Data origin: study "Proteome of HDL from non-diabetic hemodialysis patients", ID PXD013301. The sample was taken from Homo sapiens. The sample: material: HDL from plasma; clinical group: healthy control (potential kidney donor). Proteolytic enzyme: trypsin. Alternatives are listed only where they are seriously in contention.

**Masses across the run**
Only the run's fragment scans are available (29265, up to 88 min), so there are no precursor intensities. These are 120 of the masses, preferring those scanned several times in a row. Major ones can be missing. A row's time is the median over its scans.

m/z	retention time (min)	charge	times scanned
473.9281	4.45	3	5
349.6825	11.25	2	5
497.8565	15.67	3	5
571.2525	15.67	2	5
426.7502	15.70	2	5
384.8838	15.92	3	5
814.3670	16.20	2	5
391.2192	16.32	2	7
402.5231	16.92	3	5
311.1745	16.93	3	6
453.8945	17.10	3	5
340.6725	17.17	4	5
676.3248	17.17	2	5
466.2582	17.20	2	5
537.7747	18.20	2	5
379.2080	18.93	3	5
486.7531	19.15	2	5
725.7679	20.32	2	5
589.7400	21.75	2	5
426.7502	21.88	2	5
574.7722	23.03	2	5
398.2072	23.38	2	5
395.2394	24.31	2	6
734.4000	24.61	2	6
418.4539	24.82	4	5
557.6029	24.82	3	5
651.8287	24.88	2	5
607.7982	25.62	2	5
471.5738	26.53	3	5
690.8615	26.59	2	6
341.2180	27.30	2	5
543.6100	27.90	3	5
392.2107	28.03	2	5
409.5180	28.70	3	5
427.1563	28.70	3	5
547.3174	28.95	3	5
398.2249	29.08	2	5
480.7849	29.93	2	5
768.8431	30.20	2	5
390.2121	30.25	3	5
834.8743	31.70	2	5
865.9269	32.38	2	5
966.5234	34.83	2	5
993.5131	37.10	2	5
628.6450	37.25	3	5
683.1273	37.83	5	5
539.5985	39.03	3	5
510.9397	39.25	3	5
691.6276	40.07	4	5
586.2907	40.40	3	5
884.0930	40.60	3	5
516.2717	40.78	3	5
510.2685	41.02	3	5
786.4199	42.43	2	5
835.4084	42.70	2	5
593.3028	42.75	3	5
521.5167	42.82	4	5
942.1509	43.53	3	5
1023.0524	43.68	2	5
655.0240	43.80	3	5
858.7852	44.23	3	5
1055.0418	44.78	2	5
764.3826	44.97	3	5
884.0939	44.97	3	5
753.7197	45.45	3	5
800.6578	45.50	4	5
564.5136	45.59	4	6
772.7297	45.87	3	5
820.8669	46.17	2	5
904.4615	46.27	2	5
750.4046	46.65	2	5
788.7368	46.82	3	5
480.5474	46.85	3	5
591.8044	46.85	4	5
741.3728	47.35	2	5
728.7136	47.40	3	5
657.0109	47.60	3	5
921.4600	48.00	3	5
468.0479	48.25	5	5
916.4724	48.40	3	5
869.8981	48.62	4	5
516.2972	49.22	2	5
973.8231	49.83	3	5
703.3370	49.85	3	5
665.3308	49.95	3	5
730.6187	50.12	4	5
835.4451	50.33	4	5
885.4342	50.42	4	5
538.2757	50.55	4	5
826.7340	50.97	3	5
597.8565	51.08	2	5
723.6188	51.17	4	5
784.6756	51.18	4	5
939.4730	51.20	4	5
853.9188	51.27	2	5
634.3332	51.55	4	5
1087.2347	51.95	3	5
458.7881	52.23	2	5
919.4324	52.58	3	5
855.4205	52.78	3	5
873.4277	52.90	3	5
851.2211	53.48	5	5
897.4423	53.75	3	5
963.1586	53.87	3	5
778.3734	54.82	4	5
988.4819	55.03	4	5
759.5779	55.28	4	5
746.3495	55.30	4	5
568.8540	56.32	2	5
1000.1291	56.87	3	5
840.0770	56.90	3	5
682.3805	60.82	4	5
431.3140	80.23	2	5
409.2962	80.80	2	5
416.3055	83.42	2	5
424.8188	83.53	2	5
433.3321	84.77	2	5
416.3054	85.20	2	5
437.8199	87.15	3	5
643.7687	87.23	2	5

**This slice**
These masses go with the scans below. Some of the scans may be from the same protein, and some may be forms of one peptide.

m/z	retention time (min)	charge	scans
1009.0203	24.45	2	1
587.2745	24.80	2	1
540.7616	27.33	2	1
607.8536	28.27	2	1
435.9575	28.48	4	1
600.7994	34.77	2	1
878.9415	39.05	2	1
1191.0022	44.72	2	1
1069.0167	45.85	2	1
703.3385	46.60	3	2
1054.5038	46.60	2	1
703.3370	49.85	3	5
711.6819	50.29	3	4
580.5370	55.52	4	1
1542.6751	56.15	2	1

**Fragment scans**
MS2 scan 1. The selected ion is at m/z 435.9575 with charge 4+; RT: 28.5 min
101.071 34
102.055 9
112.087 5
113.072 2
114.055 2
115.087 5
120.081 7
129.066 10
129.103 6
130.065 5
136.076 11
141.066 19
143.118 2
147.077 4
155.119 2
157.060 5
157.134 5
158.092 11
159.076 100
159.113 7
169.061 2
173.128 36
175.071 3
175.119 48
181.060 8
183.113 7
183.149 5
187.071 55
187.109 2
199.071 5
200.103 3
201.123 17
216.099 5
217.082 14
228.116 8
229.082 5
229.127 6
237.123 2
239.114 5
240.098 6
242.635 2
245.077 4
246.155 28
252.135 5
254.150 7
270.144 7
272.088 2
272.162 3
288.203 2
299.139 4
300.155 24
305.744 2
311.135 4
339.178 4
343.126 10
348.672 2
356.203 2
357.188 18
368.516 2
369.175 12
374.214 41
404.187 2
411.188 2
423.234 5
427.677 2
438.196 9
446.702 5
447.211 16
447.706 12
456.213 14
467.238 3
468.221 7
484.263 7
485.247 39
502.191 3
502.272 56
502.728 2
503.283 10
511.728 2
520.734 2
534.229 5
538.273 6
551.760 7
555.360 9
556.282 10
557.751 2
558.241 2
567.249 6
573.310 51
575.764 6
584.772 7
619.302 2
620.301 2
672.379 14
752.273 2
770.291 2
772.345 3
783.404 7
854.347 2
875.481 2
Peak annotations: 159.076 -> a2, 502.272 -> y4, 187.071 -> b2, 573.310 -> y5, 175.119 -> y1, 374.214 -> y3, 485.247 -> y4-17, 173.128 -> internal LS-28, 101.071 -> immonium Q, 246.155 -> y2, 300.155 -> b3, 357.188 -> y3-17, 201.123 -> internal LS, 672.379 -> y6, 456.213 -> b5-18, 369.175 -> b4-18, 158.092 -> y1-17, 556.282 -> y5-17, 484.263 -> y4-18, 783.404 -> y7-17, 183.113 -> internal LS-18, 584.772 -> y10^2, 159.113 -> internal SV-28, 229.127 -> y2-17, 575.764 -> y10-18^2, 216.099 -> internal SQ, 112.087 -> immonium R-17, 157.060 -> internal SS-18, 147.077 -> internal SS-28, 175.071 -> internal SS, 200.103 -> internal AQ, 272.162 -> a3, 356.203 -> y3-18, 520.734 -> y9^2, 511.728 -> y9-18^2, 187.109 -> internal SV, 169.061 -> b2-18, 854.347 -> b8
Peptide: DALSSVQESQVAQQAR, carrying an aluminium ion in place of three protons (+23.958 Da) at an undetermined site
ID confidence: high
Lower-ranked matches: none
From: Apolipoprotein C-III (APOC3, P02656)

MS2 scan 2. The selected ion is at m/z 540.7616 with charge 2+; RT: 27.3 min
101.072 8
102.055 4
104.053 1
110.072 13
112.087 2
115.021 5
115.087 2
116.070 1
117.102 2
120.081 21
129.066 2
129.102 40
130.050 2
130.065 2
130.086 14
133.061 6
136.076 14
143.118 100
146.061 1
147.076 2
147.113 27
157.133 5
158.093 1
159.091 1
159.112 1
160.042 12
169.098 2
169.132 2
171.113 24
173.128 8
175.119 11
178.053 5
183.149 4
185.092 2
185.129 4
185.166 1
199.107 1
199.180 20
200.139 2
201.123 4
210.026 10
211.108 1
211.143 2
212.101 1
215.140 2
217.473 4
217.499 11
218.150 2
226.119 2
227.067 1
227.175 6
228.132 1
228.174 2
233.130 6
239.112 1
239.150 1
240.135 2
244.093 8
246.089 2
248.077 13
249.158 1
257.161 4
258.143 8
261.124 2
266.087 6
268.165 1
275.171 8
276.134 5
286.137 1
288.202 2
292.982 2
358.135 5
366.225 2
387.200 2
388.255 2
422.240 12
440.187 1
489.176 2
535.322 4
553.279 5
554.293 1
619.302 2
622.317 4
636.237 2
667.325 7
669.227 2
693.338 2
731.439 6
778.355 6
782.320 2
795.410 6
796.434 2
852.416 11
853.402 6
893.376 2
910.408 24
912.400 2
Peak annotations: 143.118 -> a2, 129.102 -> y1-18, 147.113 -> y1, 910.408 -> y7, 171.113 -> b2, 120.081 -> immonium F, 130.086 -> y1-17, 422.240 -> y3, 275.171 -> y2, 258.143 -> a3, 244.093 -> internal DQ, 101.072 -> immonium Q, 667.325 -> y5, 778.355 -> y6-17, 553.279 -> y4, 276.134 -> internal FQ, 358.135 -> internal DQN, 257.161 -> y2-18, 246.089 -> internal NM, 893.376 -> y7-17, 489.176 -> internal DQNM, 286.137 -> b3, 104.053 -> immonium M
Peptide: GIDQNMFQK
ID confidence: very high
Lower-ranked matches: none
From: Platelet glycoprotein V (GP5, P40197)

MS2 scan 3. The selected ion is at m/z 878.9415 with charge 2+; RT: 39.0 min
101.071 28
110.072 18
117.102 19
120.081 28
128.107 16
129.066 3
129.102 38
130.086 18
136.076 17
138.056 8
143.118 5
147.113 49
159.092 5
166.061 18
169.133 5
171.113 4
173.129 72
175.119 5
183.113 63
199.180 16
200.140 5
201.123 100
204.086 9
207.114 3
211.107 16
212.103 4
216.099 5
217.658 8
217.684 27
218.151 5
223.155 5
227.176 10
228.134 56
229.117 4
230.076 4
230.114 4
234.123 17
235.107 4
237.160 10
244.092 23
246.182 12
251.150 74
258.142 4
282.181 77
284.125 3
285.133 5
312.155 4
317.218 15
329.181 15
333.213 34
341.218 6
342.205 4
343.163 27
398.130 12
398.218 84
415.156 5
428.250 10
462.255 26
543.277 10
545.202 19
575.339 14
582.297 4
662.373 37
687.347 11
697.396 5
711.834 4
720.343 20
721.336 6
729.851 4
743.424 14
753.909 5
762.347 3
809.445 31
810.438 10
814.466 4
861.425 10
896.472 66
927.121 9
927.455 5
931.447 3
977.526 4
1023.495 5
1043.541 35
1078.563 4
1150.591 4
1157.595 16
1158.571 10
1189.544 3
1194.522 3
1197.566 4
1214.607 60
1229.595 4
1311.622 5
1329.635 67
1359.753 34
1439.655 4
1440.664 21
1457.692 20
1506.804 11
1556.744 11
Peak annotations: 201.123 -> b2, 282.181 -> b3-18, 173.129 -> a2, 1329.635 -> y12, 896.472 -> y8, 183.113 -> b2-18, 1214.607 -> y11, 228.134 -> internal VQ, 147.113 -> y1, 129.102 -> y1-18, 662.373 -> y6, 1043.541 -> y9, 333.213 -> y3, 809.445 -> y7, 101.071 -> immonium Q, 120.081 -> immonium F, 343.163 -> internal VQD, 462.255 -> y4, 244.092 -> internal QD, 1440.664 -> y13-17, 1457.692 -> y13, 720.343 -> y13-18^2, 130.086 -> y1-17, 1157.595 -> y10, 329.181 -> internal TVQ, 575.339 -> y5, 246.182 -> y2, 543.277 -> b5, 428.250 -> b4, 1311.622 -> y12-18, 216.099 -> internal QD-28, 415.156 -> internal QDGN, 200.140 -> internal VQ-28, 235.107 -> internal FS, 207.114 -> internal FS-28
Peptide: VTVQDGNFSFSLESVK
ID confidence: very high
Lower-ranked matches: none
From: Guanylin (GUCA2A, Q02747)

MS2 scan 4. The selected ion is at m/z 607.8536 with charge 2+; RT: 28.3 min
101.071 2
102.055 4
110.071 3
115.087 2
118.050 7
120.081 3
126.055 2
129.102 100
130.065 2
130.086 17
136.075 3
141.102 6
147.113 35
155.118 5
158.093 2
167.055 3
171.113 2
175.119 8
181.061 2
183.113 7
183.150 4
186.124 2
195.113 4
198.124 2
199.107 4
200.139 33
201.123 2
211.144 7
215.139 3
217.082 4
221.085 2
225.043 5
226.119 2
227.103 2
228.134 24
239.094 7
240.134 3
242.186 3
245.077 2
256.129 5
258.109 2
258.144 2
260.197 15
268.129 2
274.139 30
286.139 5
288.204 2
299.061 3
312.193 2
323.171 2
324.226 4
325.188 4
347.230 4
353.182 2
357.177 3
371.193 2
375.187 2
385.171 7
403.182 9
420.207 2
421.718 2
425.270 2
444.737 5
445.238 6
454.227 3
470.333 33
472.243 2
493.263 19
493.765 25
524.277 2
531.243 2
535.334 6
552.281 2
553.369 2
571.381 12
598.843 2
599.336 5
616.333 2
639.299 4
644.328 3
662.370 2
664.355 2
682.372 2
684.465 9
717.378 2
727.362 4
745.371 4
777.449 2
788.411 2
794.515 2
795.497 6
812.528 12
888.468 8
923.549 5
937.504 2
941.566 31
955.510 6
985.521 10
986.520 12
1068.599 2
Peak annotations: 129.102 -> y1-18, 147.113 -> y1, 130.086 -> y1-17, 260.197 -> y2, 955.510 -> b8, 599.336 -> parent-17^2, 102.055 -> immonium E, 242.186 -> b2, 937.504 -> b8-18, 598.843 -> parent-18^2, 1068.599 -> b9, 101.071 -> immonium Q, 421.718 -> b7^2
Peptide: KLQEEVDLLK
ID confidence: moderate
Lower-ranked matches: none
From: Mitogen-activated protein kinase kinase kinase 19 (MAP3K19, Q56UN5), if the peptide is right

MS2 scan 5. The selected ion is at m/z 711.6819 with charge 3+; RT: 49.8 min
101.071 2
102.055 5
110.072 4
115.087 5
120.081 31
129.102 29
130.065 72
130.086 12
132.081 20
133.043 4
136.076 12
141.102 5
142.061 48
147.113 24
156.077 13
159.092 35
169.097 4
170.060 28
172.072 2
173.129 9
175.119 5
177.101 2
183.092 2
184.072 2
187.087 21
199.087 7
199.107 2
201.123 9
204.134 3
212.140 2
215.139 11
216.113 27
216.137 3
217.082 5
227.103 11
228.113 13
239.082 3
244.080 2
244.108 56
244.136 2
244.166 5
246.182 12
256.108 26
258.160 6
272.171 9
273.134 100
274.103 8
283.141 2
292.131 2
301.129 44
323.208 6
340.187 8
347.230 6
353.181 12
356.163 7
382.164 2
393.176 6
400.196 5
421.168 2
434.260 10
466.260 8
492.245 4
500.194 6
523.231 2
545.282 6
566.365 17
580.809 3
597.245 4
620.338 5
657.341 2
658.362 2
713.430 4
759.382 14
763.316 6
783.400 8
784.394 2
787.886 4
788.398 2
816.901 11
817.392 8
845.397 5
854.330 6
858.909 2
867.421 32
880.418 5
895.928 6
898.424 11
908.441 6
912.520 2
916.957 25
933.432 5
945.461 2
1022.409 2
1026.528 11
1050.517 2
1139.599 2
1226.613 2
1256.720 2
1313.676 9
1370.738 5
Peak annotations: 273.134 -> a2, 301.129 -> b2, 159.092 -> immonium W, 867.421 -> y15^2, 120.081 -> immonium F, 129.102 -> y1-18, 916.957 -> y16^2, 147.113 -> y1, 759.382 -> y13^2, 136.076 -> immonium Y, 130.086 -> y1-17, 246.182 -> y2, 816.901 -> y14^2, 1026.528 -> y8, 898.424 -> y7, 434.260 -> y4, 1313.676 -> y11, 783.400 -> y6, 274.103 -> internal TDG, 347.230 -> y3, 908.441 -> y16-17^2, 400.196 -> b3, 880.418 -> y7-18, 620.338 -> y5, 421.168 -> internal TDGF, 1139.599 -> y9, 292.131 -> internal GFS, 858.909 -> y15-17^2, 657.341 -> y11^2
Peptide: (+57.02)-GWVTDGFSSLKDYWSTVK
ID confidence: moderate
Lower-ranked matches: none
From: Apolipoprotein C-III (APOC3, P02656), if the peptide is right

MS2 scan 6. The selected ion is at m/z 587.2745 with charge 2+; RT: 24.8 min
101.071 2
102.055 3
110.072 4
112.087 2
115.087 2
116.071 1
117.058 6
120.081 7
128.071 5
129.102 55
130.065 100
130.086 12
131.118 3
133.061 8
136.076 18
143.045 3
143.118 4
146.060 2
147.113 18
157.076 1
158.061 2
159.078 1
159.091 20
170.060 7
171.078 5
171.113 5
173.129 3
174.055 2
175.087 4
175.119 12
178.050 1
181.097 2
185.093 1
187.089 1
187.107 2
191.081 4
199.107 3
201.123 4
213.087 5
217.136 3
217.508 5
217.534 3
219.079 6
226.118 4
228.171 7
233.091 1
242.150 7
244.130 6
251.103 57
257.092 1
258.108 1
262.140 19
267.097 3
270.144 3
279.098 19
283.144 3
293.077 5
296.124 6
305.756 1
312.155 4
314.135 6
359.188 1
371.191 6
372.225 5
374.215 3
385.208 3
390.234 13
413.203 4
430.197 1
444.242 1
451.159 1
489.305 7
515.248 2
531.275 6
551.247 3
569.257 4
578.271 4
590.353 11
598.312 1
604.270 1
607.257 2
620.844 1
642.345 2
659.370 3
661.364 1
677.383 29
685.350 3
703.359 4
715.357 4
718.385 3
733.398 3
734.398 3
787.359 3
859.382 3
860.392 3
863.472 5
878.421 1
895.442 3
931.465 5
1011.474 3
Peak annotations: 251.103 -> a2, 129.102 -> y1-18, 677.383 -> y6, 159.091 -> immonium W, 262.140 -> y2, 279.098 -> b2, 136.076 -> immonium Y, 147.113 -> y1, 390.234 -> y3, 130.086 -> y1-17, 590.353 -> y5, 489.305 -> y4, 244.130 -> y2-18, 372.225 -> y3-18, 578.271 -> parent-18^2, 659.370 -> y6-18, 444.242 -> internal TVKD, 878.421 -> y7-17
Peptide: DYW(+31.99)STVKDK
ID confidence: high
Lower-ranked matches: none
From: Apolipoprotein C-III (APOC3, P02656)

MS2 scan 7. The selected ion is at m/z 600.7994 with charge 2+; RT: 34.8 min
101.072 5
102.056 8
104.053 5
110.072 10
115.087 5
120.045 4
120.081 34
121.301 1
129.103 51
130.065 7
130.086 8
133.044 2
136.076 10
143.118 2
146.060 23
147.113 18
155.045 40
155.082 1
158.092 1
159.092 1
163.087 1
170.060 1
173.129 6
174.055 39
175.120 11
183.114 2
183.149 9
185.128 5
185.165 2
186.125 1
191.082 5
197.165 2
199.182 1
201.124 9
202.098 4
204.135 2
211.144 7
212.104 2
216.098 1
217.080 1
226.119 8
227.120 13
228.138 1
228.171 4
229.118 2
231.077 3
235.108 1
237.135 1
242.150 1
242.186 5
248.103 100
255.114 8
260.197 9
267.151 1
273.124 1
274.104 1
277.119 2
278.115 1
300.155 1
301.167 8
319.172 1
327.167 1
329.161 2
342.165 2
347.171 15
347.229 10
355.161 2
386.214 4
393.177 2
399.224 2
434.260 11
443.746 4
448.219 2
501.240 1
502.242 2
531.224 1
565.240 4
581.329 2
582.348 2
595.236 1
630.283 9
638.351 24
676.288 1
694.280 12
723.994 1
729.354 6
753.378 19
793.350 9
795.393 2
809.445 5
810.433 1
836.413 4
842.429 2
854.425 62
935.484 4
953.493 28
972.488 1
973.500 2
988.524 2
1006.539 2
Peak annotations: 248.103 -> b2, 854.425 -> y8, 129.103 -> y1-18, 120.081 -> immonium F, 953.493 -> y9, 638.351 -> y6, 753.378 -> y7, 147.113 -> y1, 347.171 -> b3, 434.260 -> y4, 347.229 -> y3, 201.124 -> internal VT, 260.197 -> y2, 130.086 -> y1-17, 173.129 -> internal VT-28, 242.186 -> y2-18, 935.484 -> y9-18, 836.413 -> y8-18, 581.329 -> y5, 183.114 -> internal VT-18, 329.161 -> b3-18, 448.219 -> b4, 274.104 -> internal TDG, 159.092 -> immonium W, 235.108 -> internal FS, 217.080 -> internal TD
Peptide: GW(+3.99)VTDGFSSLK
ID confidence: high
Lower-ranked matches: none
From: Apolipoprotein C-III (APOC3, P02656)

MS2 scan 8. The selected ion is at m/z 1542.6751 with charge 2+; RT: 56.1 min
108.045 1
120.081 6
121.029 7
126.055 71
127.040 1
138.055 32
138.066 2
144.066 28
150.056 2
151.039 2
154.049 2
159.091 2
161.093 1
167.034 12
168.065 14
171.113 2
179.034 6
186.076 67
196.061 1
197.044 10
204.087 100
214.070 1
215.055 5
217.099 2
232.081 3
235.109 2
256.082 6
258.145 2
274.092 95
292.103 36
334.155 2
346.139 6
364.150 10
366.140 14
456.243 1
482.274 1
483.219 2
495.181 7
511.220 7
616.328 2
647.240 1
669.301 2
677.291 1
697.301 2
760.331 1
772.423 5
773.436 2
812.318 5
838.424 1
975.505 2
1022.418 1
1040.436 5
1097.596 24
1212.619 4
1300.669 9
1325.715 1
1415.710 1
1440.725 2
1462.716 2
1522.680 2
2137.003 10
Peak annotations: 204.087 -> oxonium HexNAc, 274.092 -> oxonium NeuAc-H2O, 186.076 -> oxonium HexNAc-H2O, 292.103 -> oxonium NeuAc, 138.055 -> oxonium HexNAc fragment, 144.066 -> oxonium HexNAc fragment, 1097.596 -> y11, 168.065 -> oxonium HexNAc-2H2O, 366.140 -> oxonium HexHexNAc, 364.150 -> b3, 2137.003 -> Y0, 511.220 -> b4, 346.139 -> b3-18, 120.081 -> immonium F, 1040.436 -> b8, 812.318 -> b6, 772.423 -> y8, 1212.619 -> y12, 171.113 -> internal AV, 669.301 -> a5, 159.091 -> immonium W, 235.109 -> b2, 334.155 -> internal FW, 217.099 -> b2-18, 697.301 -> b5, 1440.725 -> y14, 616.328 -> y7, 258.145 -> internal SAV, 161.093 -> y2, 1325.715 -> y13, 456.243 -> internal PTSAV, 1022.418 -> b8-18, 482.274 -> internal PEVR
Peptide: FSEFWDLDPEVRPTSAVAA with O-linked sugar of composition HexNAc1Hex1NeuAc2 (+947.323 Da) (unlocalised)
ID confidence: high
Lower-ranked matches: none
From: Apolipoprotein C-III (APOC3, P02656)

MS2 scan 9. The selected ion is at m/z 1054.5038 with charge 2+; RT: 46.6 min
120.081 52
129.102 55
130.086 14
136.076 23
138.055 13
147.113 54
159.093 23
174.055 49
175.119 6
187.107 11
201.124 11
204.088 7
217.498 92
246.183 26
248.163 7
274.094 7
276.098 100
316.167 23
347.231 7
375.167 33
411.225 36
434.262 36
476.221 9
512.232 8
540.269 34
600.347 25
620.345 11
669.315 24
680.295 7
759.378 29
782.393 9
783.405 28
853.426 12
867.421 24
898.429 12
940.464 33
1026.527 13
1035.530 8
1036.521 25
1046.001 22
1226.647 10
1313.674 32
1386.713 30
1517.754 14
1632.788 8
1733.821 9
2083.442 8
Peak annotations: 276.098 -> b2, 129.102 -> y1-18, 147.113 -> y1, 120.081 -> immonium F, 434.262 -> y4, 375.167 -> b3, 1313.674 -> y11, 759.378 -> y13^2, 783.405 -> y6, 246.183 -> y2, 867.421 -> y15^2, 136.076 -> immonium Y, 159.093 -> immonium W, 1046.001 -> parent-17^2, 130.086 -> y1-17, 1517.754 -> y13, 1026.527 -> y8, 898.429 -> y7, 201.124 -> internal VT, 620.345 -> y5, 1226.647 -> y10, 476.221 -> b4, 1733.821 -> y15, 1632.788 -> y14, 347.231 -> y3
Peptide: GW(+31.99)VTDGFSSLKDYWSTVK
ID confidence: high
Lower-ranked matches: none
From: Apolipoprotein C-III (APOC3, P02656)

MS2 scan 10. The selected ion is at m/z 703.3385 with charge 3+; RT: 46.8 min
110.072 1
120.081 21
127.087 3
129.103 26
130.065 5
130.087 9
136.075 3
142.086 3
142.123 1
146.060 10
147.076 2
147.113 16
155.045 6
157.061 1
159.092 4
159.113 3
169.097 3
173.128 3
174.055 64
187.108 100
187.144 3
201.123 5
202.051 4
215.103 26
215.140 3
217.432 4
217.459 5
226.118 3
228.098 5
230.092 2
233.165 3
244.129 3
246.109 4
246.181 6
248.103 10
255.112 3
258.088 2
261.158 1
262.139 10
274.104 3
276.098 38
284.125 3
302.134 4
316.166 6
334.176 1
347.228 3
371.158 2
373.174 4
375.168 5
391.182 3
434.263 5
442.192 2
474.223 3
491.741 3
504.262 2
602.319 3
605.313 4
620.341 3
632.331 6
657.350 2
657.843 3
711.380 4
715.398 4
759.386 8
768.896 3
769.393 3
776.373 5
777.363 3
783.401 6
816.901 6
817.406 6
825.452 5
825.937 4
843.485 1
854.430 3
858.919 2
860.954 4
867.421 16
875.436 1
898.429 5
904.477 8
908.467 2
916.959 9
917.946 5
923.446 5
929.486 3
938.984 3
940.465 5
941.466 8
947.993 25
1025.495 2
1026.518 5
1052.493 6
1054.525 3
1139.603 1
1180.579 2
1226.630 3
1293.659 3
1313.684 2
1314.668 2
The same neutral mass as scan 9, at another charge and at about the same time. Shared peaks include scan 9's y5, y6, y7, y8, y10, y11, y13^2 and y15^2.
Peak annotations: 276.098 -> b2, 129.103 -> y1-18, 120.081 -> immonium F, 867.421 -> y15^2, 147.113 -> y1, 248.103 -> a2, 916.959 -> y16^2, 130.087 -> y1-17, 759.386 -> y13^2, 817.406 -> y14^2+i, 783.401 -> y6, 246.181 -> y2, 816.901 -> y14^2, 375.168 -> b3, 434.263 -> y4, 1026.518 -> y8, 898.429 -> y7, 159.092 -> immonium W, 373.174 -> internal VTDG, 605.313 -> y10-17^2, 136.075 -> immonium Y, 602.319 -> y5-18, 1226.630 -> y10, 274.104 -> internal TDG, 347.228 -> y3, 620.341 -> y5, 1313.684 -> y11, 258.088 -> b2-18, 858.919 -> y15-17^2, 657.350 -> y11^2, 1139.603 -> y9
Peptide: GW(+31.99)VTDGFSSLKDYWSTVK
ID confidence: high
Lower-ranked matches: none
From: Apolipoprotein C-III (APOC3, P02656)

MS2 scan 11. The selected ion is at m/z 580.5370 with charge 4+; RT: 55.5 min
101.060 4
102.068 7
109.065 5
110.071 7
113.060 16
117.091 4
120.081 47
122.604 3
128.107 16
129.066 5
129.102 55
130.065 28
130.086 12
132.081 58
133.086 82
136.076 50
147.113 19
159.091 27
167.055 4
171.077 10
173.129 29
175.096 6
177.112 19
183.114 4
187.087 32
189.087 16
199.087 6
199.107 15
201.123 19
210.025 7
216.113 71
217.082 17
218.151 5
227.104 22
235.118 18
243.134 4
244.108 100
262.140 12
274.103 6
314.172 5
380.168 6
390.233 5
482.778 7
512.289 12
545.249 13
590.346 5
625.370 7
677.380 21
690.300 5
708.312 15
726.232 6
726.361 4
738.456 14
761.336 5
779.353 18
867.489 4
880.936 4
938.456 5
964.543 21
Against scan 6, this peptide measures about 1145.58 Da heavier. Shared peaks include that scan's y1, y2, y3, y5 and y6.
Peak annotations: 244.108 -> b2, 216.113 -> a2, 129.102 -> y1-18, 136.076 -> immonium Y, 120.081 -> immonium F, 159.091 -> immonium W, 677.380 -> y6, 147.113 -> y1, 130.086 -> y1-17, 262.140 -> y2, 274.103 -> internal TDG, 390.233 -> y3, 938.456 -> y16^2, 590.346 -> y5, 880.936 -> y15^2
Peptide: GWVTDGFSSLKDYWSTVKDK
ID confidence: high
Lower-ranked matches: none
From: Apolipoprotein C-III (APOC3, P02656)

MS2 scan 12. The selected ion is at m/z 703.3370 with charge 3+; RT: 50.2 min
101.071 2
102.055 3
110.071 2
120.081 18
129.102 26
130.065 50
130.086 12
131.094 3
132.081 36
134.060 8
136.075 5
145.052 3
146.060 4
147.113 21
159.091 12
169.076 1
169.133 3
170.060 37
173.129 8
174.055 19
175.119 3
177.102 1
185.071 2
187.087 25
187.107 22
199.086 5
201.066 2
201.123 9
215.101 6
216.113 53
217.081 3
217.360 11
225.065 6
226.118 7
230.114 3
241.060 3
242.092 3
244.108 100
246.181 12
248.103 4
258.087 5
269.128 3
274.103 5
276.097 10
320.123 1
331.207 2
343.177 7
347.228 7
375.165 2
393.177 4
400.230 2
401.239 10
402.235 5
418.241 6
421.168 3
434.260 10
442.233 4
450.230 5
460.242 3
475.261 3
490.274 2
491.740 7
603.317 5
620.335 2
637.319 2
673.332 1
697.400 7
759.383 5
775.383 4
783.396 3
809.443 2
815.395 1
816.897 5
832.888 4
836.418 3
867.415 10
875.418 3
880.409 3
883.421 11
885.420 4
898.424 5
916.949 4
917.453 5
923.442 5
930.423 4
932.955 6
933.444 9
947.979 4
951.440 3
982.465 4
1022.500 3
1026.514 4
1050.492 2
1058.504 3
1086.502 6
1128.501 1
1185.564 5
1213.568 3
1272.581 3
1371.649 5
Peak annotations: 244.108 -> b2, 216.113 -> a2, 129.102 -> y1-18, 147.113 -> y1, 120.081 -> immonium F, 130.086 -> y1-17, 159.091 -> immonium W, 246.181 -> y2, 883.421 -> y15^2, 434.260 -> y4, 347.228 -> y3, 343.177 -> b3, 932.955 -> y16^2, 136.075 -> immonium Y, 274.103 -> internal TDG, 775.383 -> y13^2, 832.888 -> y14^2, 930.423 -> y7, 1022.500 -> a10, 1058.504 -> y8, 421.168 -> internal TDGF, 1050.492 -> b10, 320.123 -> internal DGF, 673.332 -> y11^2, 815.395 -> y6
Peptide: GWVTDGFSSLKDYW(+31.99)STVK
ID confidence: very low
Lower-ranked matches: GW(+31.99)VTDGFSSLKDYWSTVK - very low
Localization is not certain.
From: Apolipoprotein C-III (APOC3, P02656), if the peptide is right

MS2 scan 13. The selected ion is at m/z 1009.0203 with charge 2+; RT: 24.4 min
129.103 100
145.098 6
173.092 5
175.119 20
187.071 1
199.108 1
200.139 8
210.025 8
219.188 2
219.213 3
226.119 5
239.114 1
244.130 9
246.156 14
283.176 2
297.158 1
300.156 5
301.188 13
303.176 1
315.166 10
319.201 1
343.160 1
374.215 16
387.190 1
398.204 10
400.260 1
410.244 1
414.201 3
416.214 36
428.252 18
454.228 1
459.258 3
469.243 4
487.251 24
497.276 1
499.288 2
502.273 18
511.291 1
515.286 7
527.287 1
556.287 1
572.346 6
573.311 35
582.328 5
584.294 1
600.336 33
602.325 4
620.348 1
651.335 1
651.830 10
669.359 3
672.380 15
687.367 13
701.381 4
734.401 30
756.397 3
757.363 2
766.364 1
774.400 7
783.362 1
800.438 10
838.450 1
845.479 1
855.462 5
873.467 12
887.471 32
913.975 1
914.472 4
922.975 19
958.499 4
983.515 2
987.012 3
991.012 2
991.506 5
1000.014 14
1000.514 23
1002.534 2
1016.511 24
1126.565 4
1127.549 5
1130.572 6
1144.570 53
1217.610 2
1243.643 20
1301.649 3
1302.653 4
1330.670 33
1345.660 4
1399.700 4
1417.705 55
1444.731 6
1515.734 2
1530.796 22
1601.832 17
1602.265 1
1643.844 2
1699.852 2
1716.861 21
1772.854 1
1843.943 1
Against scan 1, this peptide measures about 276.23 Da heavier. Shared peaks include that scan's y1, y2, y3, y4, y5 and y6. Moved by the same mass: scan 1's b8 to 1130.572 (b11 here).
Peak annotations: 1417.705 -> y13, 1144.570 -> y10, 416.214 -> b4, 573.311 -> y5, 1330.670 -> y12, 600.336 -> b6, 887.471 -> y8, 487.251 -> b5, 1016.511 -> y9, 1000.514 -> parent-17^2, 1530.796 -> y14, 1716.861 -> y16, 1243.643 -> y11, 175.119 -> y1, 922.975 -> y17^2, 428.252 -> internal KDAL, 502.273 -> y4, 1601.832 -> y15, 374.215 -> y3, 672.380 -> y6, 246.156 -> y2, 1000.014 -> parent-18^2, 687.367 -> b7, 301.188 -> b3, 873.467 -> b9, 398.204 -> b4-18, 800.438 -> y7, 315.166 -> internal AKD, 244.130 -> internal KD, 200.139 -> internal AK, 774.400 -> b8, 1130.572 -> b11, 145.098 -> a2, 1444.731 -> b14, 300.156 -> internal DAL, 855.462 -> b9-18, 1127.549 -> y10-17, 173.092 -> b2, 582.328 -> b6-18, 1345.660 -> b13, 1399.700 -> y13-18, 469.243 -> b5-18, 914.472 -> y17-17^2, 1126.565 -> y10-18, 958.499 -> y18^2, 669.359 -> b7-18, 756.397 -> b8-18, 459.258 -> a5, 1217.610 -> b12, 983.515 -> b10-18, 283.176 -> b3-18, 387.190 -> internal DALS, 845.479 -> a9, 913.975 -> y17-18^2, 556.287 -> y5-17, 187.071 -> internal DA
Peptide: TAKDALSSVQESQVAQQAR
ID confidence: very high
Lower-ranked matches: none
From: Apolipoprotein C-III (APOC3, P02656)

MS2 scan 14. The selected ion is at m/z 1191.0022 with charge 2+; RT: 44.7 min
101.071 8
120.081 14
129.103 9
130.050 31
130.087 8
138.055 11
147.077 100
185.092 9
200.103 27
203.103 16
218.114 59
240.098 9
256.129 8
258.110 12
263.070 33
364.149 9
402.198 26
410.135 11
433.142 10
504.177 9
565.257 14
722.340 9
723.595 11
Peak annotations: 147.077 -> y1, 218.114 -> y2, 263.070 -> internal DM(+15.99), 130.050 -> y1-17, 200.103 -> y2-18, 402.198 -> b4, 203.103 -> b2, 565.257 -> b5, 120.081 -> immonium F, 410.135 -> internal FDM(+15.99), 364.149 -> internal TFD, 185.092 -> b2-18, 256.129 -> b3-18, 101.071 -> immonium Q
Peptide: TTAQYYLDM(+15.99)NTFTFDM(+15.99)STAQ
ID confidence: high
Lower-ranked matches: none
From: Uncharacterized protein C3orf85 (C3orf85, A0A1B0GTC6)

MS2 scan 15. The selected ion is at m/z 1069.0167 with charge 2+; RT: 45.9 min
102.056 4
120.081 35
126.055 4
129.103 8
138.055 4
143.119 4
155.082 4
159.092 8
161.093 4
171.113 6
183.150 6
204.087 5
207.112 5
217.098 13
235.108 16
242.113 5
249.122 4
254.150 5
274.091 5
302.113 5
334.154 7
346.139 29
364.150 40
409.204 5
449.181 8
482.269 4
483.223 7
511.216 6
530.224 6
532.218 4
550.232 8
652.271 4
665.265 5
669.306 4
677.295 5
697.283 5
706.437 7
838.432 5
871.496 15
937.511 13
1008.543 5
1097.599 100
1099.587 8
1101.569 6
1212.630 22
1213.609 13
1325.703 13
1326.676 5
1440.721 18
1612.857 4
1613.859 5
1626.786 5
Peak annotations: 1097.599 -> y11, 364.150 -> b3, 120.081 -> immonium F, 346.139 -> b3-18, 1212.630 -> y12, 1440.721 -> y14, 235.108 -> b2, 871.496 -> y9, 217.098 -> b2-18, 1325.703 -> y13, 159.092 -> immonium W, 550.232 -> internal SEFW, 449.181 -> internal FWD, 483.223 -> a4, 334.154 -> internal FW, 171.113 -> internal AV, 530.224 -> internal WDLD, 511.216 -> b4, 302.113 -> internal WD, 207.112 -> a2, 1626.786 -> y15, 161.093 -> y2, 482.269 -> internal PEVR, 143.119 -> internal AV-28, 102.056 -> immonium E
Peptide: FSEFWDLDPEVRPTSAVAA
ID confidence: very high
Lower-ranked matches: none
From: Apolipoprotein C-III (APOC3, P02656)

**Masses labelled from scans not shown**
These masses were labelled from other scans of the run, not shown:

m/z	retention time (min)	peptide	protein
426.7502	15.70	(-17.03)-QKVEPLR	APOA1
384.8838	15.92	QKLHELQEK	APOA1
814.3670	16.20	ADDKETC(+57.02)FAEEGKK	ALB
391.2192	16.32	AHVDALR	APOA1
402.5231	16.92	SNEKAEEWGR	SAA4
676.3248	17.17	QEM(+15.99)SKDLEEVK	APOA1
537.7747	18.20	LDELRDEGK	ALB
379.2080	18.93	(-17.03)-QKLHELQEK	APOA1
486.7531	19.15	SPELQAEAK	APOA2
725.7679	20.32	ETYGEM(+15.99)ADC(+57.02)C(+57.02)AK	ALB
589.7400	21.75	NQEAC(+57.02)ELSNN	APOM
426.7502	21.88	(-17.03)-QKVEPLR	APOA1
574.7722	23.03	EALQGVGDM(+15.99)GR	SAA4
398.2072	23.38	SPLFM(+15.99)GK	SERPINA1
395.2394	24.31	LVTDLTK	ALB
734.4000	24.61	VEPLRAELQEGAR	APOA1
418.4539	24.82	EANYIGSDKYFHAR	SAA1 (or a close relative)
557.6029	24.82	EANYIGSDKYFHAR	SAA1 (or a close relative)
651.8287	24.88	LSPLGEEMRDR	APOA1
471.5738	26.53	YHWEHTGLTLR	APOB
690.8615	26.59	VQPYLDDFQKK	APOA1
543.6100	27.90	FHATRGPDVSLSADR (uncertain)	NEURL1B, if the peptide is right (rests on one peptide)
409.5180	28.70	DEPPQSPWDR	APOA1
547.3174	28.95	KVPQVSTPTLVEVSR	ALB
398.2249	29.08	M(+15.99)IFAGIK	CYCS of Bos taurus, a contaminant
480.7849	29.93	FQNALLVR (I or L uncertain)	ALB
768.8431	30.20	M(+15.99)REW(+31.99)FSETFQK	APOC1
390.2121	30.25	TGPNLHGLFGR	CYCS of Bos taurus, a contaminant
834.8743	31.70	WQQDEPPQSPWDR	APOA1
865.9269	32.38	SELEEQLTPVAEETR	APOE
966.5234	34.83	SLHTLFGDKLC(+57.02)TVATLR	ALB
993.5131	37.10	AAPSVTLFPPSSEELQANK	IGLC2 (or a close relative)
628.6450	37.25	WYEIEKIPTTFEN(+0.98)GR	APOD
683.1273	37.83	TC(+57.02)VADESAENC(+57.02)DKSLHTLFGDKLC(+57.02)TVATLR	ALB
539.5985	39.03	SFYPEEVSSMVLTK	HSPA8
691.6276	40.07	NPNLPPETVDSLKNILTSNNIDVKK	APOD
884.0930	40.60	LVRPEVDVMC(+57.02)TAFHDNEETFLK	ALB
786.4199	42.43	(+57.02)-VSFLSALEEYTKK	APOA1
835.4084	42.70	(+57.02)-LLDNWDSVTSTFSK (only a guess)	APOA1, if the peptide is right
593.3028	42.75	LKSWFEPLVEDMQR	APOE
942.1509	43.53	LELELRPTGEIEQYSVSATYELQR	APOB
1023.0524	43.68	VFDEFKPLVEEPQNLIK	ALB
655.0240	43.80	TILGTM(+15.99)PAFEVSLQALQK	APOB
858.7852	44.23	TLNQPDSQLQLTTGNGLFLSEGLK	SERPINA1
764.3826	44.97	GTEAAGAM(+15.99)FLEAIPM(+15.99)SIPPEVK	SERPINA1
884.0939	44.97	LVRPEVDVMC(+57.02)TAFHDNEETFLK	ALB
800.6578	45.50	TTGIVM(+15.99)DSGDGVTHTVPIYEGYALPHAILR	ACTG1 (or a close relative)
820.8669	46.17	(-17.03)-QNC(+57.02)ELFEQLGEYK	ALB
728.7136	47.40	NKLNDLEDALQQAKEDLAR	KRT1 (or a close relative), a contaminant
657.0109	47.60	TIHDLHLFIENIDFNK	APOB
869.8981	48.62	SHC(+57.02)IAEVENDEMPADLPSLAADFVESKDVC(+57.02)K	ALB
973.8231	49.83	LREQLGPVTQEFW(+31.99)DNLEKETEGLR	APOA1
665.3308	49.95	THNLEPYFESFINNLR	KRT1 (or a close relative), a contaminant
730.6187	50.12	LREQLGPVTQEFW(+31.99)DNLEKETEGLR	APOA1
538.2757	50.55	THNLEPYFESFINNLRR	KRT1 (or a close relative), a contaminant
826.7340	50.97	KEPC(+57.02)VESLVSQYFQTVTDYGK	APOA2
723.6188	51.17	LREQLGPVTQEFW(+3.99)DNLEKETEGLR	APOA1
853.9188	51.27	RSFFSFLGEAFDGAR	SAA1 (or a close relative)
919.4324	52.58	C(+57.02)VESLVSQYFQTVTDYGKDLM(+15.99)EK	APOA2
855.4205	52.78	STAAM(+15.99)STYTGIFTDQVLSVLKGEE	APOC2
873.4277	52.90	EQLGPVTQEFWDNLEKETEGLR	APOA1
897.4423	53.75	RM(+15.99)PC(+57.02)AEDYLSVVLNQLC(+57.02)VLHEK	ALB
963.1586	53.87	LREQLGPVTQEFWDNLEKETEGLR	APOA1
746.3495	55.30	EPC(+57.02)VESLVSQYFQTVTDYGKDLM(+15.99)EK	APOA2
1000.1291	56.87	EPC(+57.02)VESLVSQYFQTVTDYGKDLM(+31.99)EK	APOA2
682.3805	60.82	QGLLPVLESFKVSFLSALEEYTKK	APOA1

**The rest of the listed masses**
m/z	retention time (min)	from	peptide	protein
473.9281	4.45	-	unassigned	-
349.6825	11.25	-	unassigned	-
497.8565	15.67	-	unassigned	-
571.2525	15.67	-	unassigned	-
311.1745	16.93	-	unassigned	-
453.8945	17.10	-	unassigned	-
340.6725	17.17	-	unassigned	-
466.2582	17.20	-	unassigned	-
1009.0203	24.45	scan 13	TAKDALSSVQESQVAQQAR	APOC3
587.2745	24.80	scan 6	DYW(+31.99)STVKDK	APOC3
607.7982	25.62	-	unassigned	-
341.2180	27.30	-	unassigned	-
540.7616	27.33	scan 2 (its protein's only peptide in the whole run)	GIDQNMFQK	GP5 (rests on one peptide)
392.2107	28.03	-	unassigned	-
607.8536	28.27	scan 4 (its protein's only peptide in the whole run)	KLQEEVDLLK (uncertain)	MAP3K19, if the peptide is right (rests on one peptide)
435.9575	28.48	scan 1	DALSSVQESQVAQQAR and an aluminium ion in place of three protons (+23.958 Da), position not fixed by the fragments	APOC3
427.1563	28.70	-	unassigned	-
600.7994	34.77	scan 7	GW(+3.99)VTDGFSSLK	APOC3
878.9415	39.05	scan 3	VTVQDGNFSFSLESVK	GUCA2A
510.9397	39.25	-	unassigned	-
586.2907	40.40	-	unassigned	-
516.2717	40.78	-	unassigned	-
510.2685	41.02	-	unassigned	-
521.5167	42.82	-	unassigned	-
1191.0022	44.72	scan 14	TTAQYYLDM(+15.99)NTFTFDM(+15.99)STAQ	C3orf85
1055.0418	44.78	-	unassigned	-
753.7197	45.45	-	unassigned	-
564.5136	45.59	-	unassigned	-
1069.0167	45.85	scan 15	FSEFWDLDPEVRPTSAVAA	APOC3
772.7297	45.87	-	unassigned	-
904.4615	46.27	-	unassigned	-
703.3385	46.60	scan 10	GW(+31.99)VTDGFSSLKDYWSTVK	APOC3
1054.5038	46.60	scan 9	GW(+31.99)VTDGFSSLKDYWSTVK	APOC3
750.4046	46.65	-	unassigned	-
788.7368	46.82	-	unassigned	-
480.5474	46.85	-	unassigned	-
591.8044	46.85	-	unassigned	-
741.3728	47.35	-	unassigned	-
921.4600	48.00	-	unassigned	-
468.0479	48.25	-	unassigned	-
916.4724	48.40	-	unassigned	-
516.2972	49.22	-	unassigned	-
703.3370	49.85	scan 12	GWVTDGFSSLKDYW(+31.99)STVK (only a guess)	APOC3, if the peptide is right
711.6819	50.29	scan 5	(+57.02)-GWVTDGFSSLKDYWSTVK (uncertain)	APOC3, if the peptide is right
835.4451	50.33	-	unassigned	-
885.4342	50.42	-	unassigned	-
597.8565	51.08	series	probably a PEG-type polymer or detergent, in a series with steps of C2H4O	-
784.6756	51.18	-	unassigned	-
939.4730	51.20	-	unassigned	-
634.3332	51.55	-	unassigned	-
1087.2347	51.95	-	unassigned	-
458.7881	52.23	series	probably a PEG-type polymer or detergent, in a series with steps of C2H4O	-
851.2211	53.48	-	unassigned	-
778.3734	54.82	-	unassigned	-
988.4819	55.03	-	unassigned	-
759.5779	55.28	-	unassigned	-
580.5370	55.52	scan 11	GWVTDGFSSLKDYWSTVKDK	APOC3
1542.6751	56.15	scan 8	FSEFWDLDPEVRPTSAVAA + O-linked sugar of composition HexNAc1Hex1NeuAc2 (+947.323 Da) (site open)	APOC3
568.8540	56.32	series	probably a PEG-type polymer or detergent, in a series with steps of C2H4O	-
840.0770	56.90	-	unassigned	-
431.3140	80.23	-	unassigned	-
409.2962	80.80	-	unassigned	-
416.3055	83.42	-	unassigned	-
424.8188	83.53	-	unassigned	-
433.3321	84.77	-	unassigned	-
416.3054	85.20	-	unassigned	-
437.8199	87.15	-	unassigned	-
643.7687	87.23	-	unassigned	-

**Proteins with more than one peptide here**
- Scans 1, 6, 7, 8, 9, 10, 11, 13 and 15: 7 peptides of Apolipoprotein C-III (APOC3, P02656). These scans cover residues 42-99 of its 99 residues. Scans 5 and 12 may belong here too.